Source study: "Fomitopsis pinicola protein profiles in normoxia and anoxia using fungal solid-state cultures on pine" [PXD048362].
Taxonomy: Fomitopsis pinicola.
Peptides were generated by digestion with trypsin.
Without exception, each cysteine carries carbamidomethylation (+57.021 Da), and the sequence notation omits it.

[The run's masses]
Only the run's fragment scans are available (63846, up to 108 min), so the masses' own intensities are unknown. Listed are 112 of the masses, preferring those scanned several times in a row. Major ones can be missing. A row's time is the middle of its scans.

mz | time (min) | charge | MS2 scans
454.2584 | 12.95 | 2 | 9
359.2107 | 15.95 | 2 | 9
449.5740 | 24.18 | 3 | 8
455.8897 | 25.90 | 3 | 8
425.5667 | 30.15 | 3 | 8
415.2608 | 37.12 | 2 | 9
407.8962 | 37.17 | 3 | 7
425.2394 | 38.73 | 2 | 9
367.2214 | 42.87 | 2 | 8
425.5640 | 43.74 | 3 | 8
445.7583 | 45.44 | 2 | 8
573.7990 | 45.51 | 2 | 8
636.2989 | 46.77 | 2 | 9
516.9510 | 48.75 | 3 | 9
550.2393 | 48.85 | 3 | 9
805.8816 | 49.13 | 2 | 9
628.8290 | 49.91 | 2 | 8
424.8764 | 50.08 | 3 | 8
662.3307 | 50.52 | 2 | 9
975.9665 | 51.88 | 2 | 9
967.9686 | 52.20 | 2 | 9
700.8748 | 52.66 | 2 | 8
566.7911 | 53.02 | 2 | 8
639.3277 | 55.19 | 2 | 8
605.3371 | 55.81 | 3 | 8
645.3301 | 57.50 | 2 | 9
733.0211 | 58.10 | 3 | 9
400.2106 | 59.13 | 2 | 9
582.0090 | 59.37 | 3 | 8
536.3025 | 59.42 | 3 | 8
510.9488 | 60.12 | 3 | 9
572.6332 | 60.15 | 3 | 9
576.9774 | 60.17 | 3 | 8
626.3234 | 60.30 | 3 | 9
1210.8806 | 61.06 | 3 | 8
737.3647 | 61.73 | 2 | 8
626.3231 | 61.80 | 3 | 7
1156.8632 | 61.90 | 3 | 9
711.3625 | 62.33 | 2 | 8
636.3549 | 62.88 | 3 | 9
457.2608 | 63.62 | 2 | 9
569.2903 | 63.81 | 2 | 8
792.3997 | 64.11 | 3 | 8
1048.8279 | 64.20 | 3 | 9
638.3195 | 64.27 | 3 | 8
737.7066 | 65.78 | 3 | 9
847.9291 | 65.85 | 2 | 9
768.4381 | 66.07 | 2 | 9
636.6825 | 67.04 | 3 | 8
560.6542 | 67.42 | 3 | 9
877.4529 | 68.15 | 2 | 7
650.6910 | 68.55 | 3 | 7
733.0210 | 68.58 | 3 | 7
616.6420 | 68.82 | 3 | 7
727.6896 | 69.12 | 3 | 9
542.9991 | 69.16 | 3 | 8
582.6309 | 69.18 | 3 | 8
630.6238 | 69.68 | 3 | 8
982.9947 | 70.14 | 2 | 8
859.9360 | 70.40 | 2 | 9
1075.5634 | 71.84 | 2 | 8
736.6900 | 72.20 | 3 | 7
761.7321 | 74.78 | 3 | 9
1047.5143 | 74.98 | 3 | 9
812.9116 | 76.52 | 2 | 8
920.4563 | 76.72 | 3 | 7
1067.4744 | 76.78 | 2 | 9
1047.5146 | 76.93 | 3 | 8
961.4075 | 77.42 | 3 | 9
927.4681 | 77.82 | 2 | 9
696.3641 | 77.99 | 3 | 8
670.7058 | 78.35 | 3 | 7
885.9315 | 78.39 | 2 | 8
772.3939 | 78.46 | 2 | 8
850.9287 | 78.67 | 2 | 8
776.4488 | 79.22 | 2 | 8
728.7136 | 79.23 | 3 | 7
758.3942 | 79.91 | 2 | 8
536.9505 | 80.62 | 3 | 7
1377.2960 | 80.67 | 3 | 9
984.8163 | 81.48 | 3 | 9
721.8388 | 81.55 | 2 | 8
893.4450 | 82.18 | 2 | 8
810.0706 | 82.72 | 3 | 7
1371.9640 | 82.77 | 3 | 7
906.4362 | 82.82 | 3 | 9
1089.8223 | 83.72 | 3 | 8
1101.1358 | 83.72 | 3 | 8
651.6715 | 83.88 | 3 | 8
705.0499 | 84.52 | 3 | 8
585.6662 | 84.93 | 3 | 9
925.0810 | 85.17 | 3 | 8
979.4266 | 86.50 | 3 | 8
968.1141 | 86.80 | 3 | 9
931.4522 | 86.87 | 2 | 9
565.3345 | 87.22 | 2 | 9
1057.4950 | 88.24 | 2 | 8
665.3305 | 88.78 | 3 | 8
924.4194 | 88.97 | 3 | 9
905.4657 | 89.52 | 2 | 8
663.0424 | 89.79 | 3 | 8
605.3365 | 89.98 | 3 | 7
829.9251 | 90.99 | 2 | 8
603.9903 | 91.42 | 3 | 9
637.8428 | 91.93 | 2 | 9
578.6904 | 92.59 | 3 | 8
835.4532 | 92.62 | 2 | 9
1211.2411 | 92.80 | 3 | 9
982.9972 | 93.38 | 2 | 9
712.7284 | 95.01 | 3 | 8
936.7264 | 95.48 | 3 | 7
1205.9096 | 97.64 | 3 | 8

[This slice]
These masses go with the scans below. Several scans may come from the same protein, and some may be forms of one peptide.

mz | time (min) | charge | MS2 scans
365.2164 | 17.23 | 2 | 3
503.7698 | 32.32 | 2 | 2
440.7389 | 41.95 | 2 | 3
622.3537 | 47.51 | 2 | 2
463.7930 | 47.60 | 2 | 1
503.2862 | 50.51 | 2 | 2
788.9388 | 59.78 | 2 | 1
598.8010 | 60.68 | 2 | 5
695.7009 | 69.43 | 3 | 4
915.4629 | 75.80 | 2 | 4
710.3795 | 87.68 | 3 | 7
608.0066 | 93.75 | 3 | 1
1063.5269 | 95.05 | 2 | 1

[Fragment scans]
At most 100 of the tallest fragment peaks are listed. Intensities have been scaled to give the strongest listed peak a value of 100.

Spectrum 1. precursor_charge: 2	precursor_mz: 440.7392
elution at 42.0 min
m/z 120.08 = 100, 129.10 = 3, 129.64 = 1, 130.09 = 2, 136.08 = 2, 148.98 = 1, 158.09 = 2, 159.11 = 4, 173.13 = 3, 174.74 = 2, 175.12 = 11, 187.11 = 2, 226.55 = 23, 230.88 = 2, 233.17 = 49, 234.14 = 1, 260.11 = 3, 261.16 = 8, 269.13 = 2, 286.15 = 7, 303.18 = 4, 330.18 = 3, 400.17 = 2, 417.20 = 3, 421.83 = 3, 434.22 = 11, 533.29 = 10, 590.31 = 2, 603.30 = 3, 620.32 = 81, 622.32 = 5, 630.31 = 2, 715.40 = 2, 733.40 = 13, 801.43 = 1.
Sequence: FLSVMQR (prob. 99%)
Ion assignments:
175.12 → y1
303.18 → y2
434.22 → y3
533.29 → y4
620.32 → y5
733.40 → y6
261.16 → b2
158.09 → y1-NH3
286.15 → y2-NH3
417.20 → y3-NH3
603.30 → y5-NH3
330.18 → b3-H2O
233.17 → a2
159.11 → internal-SV-CO
187.11 → internal-SV
260.11 → internal-MQ
120.08 → F immonium

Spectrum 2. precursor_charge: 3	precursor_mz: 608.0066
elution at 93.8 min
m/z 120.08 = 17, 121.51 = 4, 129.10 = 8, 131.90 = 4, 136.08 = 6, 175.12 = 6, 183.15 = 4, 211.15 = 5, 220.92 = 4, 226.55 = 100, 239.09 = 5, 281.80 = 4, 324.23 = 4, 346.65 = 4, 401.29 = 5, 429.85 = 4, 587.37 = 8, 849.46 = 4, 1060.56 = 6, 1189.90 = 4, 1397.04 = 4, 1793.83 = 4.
Sequence: YKPIIFPNDFWLLR (prob. 90%)
Ion assignments:
175.12 → y1
401.29 → y3
587.37 → y4
849.46 → y6
1060.56 → y8
324.23 → internal-PII
120.08 → F immonium
136.08 → Y immonium

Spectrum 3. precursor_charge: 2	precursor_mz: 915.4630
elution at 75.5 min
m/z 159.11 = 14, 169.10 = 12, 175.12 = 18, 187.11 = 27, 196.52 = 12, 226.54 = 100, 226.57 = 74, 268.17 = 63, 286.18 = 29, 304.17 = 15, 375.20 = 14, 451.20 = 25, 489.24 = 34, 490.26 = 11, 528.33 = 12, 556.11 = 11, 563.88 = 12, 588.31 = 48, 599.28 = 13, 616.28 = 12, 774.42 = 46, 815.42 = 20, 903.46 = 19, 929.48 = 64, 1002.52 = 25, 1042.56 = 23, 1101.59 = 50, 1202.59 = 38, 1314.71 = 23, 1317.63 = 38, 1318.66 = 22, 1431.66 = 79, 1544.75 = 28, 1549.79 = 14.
Sequence: VSVLNDCLNNIVNAER (prob. 99%)
Ion assignments:
175.12 → y1
304.17 → y2
375.20 → y3
489.24 → y4
588.31 → y5
929.48 → y8
1042.56 → y9
1202.59 → y10
1317.63 → y11
1431.66 → y12
1544.75 → y13
187.11 → b2
286.18 → b3
169.10 → b2-H2O
268.17 → b3-H2O
159.11 → a2

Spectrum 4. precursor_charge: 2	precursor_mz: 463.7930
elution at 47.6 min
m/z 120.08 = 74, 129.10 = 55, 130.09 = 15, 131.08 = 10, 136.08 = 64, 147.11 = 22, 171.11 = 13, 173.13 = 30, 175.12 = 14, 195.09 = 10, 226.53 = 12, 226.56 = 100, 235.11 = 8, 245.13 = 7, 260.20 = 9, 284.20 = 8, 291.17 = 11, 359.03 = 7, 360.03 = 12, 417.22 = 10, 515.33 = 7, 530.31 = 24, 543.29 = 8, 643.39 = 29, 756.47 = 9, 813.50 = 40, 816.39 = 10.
Sequence: IGLLIQNR (prob. 99%)
Ion assignments:
175.12 → y1
417.22 → y3
530.31 → y4
643.39 → y5
756.47 → y6
813.50 → y7
171.11 → b2
284.20 → b3

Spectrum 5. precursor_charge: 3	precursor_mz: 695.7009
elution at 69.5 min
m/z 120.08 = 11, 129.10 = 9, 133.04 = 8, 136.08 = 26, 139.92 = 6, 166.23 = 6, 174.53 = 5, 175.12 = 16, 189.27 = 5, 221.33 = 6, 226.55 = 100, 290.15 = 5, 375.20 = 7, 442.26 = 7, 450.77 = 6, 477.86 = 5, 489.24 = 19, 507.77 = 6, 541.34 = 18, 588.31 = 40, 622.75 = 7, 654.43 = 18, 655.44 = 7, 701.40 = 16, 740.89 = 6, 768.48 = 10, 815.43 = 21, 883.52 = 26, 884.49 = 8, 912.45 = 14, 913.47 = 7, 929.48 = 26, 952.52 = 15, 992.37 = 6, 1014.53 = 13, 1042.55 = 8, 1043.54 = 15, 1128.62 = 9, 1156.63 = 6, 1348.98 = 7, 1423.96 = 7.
Against scan 3, the neutral mass is about 255.17 Da heavier. The peaks in common include that scan's y1, y3, y4, y5, y8 and y9. Shifted by that mass: scan 3's b3 to 541.34 (b5 here).
Sequence: VRVSVLNDCLNNIVNAER (prob. 99%)
Ion assignments:
175.12 → y1
375.20 → y3
489.24 → y4
588.31 → y5
701.40 → y6
815.43 → y7
929.48 → y8
1042.55 → y9
541.34 → b5
654.43 → b6
768.48 → b7
883.52 → b8
442.26 → b8 2+
1043.54 → b9
1156.63 → b10
912.45 → y8-NH3
120.08 → b2-NH3 2+
740.89 → b13-NH3 2+
1128.62 → a10
133.04 → C(cam) immonium

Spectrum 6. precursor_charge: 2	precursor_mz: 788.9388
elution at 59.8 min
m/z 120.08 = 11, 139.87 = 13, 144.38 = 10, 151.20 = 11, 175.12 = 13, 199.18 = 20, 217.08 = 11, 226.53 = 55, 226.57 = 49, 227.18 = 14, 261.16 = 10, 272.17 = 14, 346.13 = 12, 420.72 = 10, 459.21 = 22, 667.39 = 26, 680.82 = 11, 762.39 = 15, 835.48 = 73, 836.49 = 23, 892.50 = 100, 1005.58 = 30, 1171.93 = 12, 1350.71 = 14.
Sequence: ILTDELGPAPAQVPR (prob. 99%)
Ion assignments:
175.12 → y1
272.17 → y2
667.39 → y6
835.48 → y8
892.50 → y9
1005.58 → y10
1350.71 → y13
227.18 → b2
199.18 → a2

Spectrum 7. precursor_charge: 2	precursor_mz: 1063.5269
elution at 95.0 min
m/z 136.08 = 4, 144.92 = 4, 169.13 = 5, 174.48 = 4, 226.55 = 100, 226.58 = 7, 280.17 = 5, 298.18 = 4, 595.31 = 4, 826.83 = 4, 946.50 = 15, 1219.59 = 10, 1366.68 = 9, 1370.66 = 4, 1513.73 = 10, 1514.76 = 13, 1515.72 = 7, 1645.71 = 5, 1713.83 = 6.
Sequence: TDPVTVFFGSEPSPYVEVR (prob. 90%)
Ion assignments:
946.50 → y8
1219.59 → y11
1366.68 → y12
1513.73 → y13
1713.83 → y15
595.31 → b6-H2O
280.17 → internal-PVT-H2O
298.18 → internal-PVT
136.08 → Y immonium

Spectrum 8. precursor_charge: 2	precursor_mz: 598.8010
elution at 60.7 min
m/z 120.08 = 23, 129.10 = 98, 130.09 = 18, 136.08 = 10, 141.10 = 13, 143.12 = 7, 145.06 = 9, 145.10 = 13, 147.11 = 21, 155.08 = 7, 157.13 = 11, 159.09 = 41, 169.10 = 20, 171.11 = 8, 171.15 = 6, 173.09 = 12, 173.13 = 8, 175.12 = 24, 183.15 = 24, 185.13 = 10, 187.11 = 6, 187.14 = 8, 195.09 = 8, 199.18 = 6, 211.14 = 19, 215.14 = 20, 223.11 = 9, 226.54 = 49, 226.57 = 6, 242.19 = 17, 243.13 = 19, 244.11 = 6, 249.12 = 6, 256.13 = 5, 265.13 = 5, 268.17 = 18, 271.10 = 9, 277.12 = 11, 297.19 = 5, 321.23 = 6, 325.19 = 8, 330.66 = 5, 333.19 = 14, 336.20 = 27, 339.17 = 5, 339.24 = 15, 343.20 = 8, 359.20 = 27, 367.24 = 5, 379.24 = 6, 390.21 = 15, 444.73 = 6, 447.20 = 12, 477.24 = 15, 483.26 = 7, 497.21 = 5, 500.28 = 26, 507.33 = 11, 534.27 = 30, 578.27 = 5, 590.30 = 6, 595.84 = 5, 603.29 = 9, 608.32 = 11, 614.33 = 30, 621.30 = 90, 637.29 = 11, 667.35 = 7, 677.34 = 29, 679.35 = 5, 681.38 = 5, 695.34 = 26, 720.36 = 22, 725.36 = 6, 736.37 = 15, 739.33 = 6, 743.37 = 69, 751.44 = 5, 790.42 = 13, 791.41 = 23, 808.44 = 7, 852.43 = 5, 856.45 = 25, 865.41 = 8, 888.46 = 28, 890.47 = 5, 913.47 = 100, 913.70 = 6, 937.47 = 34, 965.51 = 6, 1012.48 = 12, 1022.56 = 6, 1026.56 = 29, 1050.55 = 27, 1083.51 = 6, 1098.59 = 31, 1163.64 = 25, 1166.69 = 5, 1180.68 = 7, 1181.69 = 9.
Sequence: IAFEVYDPSR (prob. 90%)
Ion assignments:
175.12 → y1
359.20 → y3
637.29 → y5
736.37 → y6
865.41 → y7
1012.48 → y8
1083.51 → y9
185.13 → b2
157.13 → a2
120.08 → F immonium
136.08 → Y immonium

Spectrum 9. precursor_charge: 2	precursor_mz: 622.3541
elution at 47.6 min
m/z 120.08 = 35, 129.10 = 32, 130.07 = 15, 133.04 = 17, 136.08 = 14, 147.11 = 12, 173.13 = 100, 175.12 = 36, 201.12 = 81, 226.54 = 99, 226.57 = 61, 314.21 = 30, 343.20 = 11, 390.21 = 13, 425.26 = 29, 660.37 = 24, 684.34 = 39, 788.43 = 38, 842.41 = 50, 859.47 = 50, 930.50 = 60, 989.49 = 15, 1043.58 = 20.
Sequence: SILAAQEVVASR (prob. 99%)
Ion assignments:
175.12 → y1
660.37 → y6
788.43 → y7
859.47 → y8
930.50 → y9
1043.58 → y10
201.12 → b2
314.21 → b3
173.13 → a2

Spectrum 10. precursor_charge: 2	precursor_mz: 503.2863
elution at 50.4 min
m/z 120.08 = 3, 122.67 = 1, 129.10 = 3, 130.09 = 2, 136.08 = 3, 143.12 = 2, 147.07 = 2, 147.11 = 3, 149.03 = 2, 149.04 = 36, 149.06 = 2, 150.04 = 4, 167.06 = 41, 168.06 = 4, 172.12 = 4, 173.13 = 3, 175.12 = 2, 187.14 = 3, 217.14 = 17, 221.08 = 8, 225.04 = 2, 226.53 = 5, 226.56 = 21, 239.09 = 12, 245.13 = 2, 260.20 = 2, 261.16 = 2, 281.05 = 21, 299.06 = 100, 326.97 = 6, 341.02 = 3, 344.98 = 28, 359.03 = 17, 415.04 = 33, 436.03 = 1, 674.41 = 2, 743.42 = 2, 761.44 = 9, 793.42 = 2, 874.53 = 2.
Sequence: MLSTELALK (prob. 90%)
Ion assignments:
147.11 → y1
260.20 → y2
674.41 → y6
761.44 → y7
874.53 → y8
245.13 → b2
129.10 → y1-H2O
130.09 → y1-NH3
743.42 → y7-H2O
217.14 → a2

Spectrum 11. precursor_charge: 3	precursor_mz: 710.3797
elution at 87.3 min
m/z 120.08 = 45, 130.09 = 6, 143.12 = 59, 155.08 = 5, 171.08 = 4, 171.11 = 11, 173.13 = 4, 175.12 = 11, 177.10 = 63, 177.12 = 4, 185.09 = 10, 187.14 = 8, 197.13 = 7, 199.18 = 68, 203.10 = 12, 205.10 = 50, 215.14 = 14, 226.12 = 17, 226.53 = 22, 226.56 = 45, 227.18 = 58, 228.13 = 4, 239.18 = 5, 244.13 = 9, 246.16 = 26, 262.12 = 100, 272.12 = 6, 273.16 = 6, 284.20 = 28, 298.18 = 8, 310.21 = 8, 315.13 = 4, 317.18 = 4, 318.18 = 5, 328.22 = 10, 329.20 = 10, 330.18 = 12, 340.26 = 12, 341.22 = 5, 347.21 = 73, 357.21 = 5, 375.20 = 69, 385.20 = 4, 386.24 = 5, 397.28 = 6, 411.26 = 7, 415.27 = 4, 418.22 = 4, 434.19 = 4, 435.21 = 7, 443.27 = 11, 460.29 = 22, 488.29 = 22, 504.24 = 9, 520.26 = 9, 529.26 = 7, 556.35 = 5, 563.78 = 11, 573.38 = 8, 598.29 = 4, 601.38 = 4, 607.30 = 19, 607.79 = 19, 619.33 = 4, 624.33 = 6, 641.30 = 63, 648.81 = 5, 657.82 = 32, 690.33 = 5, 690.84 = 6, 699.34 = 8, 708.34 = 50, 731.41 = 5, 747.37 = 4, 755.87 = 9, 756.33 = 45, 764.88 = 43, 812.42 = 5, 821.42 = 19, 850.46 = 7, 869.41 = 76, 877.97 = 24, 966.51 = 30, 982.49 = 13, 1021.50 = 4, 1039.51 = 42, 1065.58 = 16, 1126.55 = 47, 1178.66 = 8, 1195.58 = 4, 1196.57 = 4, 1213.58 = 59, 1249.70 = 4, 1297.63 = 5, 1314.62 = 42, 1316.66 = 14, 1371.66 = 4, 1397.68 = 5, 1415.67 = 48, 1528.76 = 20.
Sequence: GFGIIILTTSSGILDHEEAR (prob. 99%)
Ion assignments:
175.12 → y1
246.16 → y2
504.24 → y4
641.30 → y5
756.33 → y6
869.41 → y7
435.21 → y7 2+
982.49 → y8
1039.51 → y9
520.26 → y9 2+
1126.55 → y10
563.78 → y10 2+
1213.58 → y11
607.30 → y11 2+
1314.62 → y12
657.82 → y12 2+
1415.67 → y13
708.34 → y13 2+
1528.76 → y14
764.88 → y14 2+
821.42 → y15 2+
205.10 → b2
262.12 → b3
375.20 → b4
488.29 → b5
877.97 → b17 2+
1021.50 → y9-H2O
1195.58 → y11-H2O
598.29 → y11-H2O 2+
648.81 → y12-H2O 2+
699.34 → y13-H2O 2+
755.87 → y14-H2O 2+
812.42 → y15-H2O 2+
177.10 → a2
347.21 → a4
460.29 → a5
143.12 → internal-GI-CO
171.11 → internal-GI
185.09 → internal-TT-H2O
187.14 → internal-LT-CO
197.13 → internal-LT-H2O
199.18 → internal-II-CO
203.10 → internal-TT
215.14 → internal-LT
227.18 → internal-II
284.20 → internal-GII
310.21 → internal-ILT-H2O
318.18 → internal-FGI
328.22 → internal-ILT
340.26 → internal-III
397.28 → internal-GIII
120.08 → F immonium
607.79 → y11 2+ isotope
1196.57 → y11-H2O isotope

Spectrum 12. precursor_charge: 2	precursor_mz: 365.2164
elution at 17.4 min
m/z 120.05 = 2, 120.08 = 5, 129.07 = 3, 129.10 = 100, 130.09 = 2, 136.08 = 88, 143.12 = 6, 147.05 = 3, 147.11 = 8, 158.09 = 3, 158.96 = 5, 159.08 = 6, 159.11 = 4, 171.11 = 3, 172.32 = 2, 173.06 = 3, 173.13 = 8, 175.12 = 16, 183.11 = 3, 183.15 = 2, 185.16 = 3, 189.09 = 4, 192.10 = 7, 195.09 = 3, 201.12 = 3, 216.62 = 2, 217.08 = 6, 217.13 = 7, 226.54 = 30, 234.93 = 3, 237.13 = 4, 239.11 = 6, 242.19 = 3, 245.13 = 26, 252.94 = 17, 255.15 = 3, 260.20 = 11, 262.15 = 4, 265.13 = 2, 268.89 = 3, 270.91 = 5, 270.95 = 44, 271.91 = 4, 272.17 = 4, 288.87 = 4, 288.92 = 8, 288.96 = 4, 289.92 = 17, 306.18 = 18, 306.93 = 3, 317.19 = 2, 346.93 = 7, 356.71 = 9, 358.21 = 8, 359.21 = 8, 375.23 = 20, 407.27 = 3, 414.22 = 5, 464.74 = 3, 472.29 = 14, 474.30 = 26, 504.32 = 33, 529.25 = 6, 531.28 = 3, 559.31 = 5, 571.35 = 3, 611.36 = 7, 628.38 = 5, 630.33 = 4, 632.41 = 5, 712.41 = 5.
Sequence: TGVISPR (prob. 90%)
Ion assignments:
175.12 → y1
272.17 → y2
359.21 → y3
472.29 → y4
571.35 → y5
628.38 → y6
159.08 → b2
158.09 → y1-NH3
255.15 → y2-NH3
611.36 → y6-NH3
306.18 → y6-NH3 2+
356.71 → prec-NH3 2+

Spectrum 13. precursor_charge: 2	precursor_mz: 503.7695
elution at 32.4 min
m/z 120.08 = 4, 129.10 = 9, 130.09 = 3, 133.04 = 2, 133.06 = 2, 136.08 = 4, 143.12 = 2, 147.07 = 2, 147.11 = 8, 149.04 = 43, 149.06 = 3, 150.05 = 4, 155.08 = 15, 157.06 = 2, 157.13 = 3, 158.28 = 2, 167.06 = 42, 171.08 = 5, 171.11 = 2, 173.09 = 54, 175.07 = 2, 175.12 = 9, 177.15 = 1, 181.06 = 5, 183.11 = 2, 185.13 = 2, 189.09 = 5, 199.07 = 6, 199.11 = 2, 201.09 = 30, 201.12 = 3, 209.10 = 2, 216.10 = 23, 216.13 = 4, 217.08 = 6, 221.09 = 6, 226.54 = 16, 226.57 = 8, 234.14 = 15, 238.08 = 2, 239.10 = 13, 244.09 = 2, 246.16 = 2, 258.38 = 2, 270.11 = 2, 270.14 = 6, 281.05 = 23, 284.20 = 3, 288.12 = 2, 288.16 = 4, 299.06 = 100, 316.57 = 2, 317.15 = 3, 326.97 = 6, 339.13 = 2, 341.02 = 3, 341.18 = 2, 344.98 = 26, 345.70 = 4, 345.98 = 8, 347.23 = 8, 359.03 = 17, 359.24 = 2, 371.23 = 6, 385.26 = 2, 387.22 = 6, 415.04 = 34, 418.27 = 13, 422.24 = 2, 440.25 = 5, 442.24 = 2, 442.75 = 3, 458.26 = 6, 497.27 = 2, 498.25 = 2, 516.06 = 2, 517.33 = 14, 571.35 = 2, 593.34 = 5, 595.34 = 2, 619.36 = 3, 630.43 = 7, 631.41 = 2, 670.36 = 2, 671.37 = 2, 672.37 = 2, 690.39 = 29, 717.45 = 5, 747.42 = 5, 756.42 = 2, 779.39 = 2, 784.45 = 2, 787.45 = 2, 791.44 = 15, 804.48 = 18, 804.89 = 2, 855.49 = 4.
Sequence: SQTPSFIAR (prob. 90%)
Ion assignments:
175.12 → y1
246.16 → y2
359.24 → y3
593.34 → y5
690.39 → y6
345.70 → y6 2+
791.44 → y7
216.10 → b2
317.15 → b3
387.22 → y7-H2O 2+
199.07 → b2-NH3
120.08 → F immonium
Probable co-eluting peptide: AESSIVALSK [z=2] - y1 147.11, b2 201.09, y2 234.14, b3 288.12, y3 347.23, y4 418.27, y5 517.33, y7 717.45, y8 804.48

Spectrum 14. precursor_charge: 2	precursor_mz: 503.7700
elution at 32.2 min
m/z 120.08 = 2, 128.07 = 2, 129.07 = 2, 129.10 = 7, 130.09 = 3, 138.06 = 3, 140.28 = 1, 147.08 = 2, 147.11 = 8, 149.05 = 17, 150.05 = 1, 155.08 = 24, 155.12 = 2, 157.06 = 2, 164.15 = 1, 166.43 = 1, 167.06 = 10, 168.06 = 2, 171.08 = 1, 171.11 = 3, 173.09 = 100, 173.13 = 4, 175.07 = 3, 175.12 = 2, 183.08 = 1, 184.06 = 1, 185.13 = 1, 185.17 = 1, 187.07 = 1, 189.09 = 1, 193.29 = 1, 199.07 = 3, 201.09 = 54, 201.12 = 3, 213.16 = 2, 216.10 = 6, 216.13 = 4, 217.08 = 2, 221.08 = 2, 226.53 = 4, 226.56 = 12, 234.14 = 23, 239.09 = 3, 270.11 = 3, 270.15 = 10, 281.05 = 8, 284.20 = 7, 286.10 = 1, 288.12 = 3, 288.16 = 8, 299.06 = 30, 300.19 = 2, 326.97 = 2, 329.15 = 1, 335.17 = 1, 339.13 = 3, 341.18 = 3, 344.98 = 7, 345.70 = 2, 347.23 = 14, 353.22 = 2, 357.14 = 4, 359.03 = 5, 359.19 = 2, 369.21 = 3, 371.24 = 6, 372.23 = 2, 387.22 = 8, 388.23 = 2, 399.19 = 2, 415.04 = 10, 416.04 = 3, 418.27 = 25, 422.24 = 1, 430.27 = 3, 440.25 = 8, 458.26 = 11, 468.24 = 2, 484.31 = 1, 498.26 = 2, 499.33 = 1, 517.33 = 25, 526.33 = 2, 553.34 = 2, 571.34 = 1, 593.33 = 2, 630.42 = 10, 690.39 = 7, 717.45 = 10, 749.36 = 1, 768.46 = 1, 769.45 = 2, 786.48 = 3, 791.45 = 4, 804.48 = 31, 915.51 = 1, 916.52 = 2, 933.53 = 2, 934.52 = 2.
Same precursor as scan 13 and at about the same time. Shared peaks include that scan's b2, y1, y6 and y6 2+.
Sequence: SQTPSFIAR (prob. 90%)
Ion assignments:
175.12 → y1
690.39 → y6
345.70 → y6 2+
216.10 → b2
387.22 → y7-H2O 2+
199.07 → b2-NH3
120.08 → F immonium
Probable co-eluting peptide: AESSIVALSK [z=2] - y1 147.11, b2 201.09, y2 234.14, b3 288.12, y3 347.23, y4 418.27, y5 517.33, y6 630.42, y7 717.45, y8 804.48, y9 933.53

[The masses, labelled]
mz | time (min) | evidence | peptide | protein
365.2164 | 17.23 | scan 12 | TGVISPR | Ribosomal protein S8 (S8DXF1)
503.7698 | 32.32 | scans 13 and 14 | SQTPSFIAR | LAG1-DNAbind-domain-containing protein (S8FV28)
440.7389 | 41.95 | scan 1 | FLSVMQR | Ribosomal protein S8 (S8DXF1)
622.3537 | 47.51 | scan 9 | SILAAQEVVASR | NAD-binding protein (S8FRX4)
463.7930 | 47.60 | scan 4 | IGLLIQNR | Ras GTPase-activating protein (A0A165T675)
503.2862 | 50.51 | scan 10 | MLSTELALK | NAD-binding protein (S8FRX4)
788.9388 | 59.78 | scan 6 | ILTDELGPAPAQVPR | Ras GTPase-activating protein (A0A165T675)
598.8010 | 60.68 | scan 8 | IAFEVYDPSR | LAG1-DNAbind-domain-containing protein (S8FV28)
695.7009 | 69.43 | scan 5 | VRVSVLNDCLNNIVNAER | Ribosomal protein S8 (S8DXF1)
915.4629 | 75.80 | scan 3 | VSVLNDCLNNIVNAER | Ribosomal protein S8 (S8DXF1)
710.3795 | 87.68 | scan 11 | GFGIIILTTSSGILDHEEAR | Ribosomal protein S8 (S8DXF1)
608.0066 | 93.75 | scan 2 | YKPIIFPNDFWLLR | Cleft lip and palate transmembrane 1 (S8FQT0)
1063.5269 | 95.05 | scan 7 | TDPVTVFFGSEPSPYVEVR | LAG1-DNAbind-domain-containing protein (S8FV28)

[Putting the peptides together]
- Scans 1, 3, 5, 11 and 12: 5 peptides of Ribosomal protein S8 (FOMPIDRAFT_1025602, S8DXF1, Fomitopsis schrenkii). These scans cover residues 2-19, 37-43, 72-78 and 98-117 of its 130 residues.
- Scans 4 and 6: 2 peptides of Ras GTPase-activating protein (DAEQUDRAFT_722076, A0A165T675, Daedalea quercina). These scans cover residues 85-92 and 472-486 of its 774 residues.
- Scans 7, 8, 13 and 14: 3 peptides of LAG1-DNAbind-domain-containing protein (FOMPIDRAFT_136788, S8FV28, Fomitopsis schrenkii). These scans cover residues 437-445, 561-570 and 811-829 of its 866 residues.
- Scans 9 and 10: 2 peptides of NAD-binding protein (FOMPIDRAFT_1028322, S8FRX4, Fomitopsis schrenkii). These scans cover residues 81-92 and 208-216 of its 299 residues.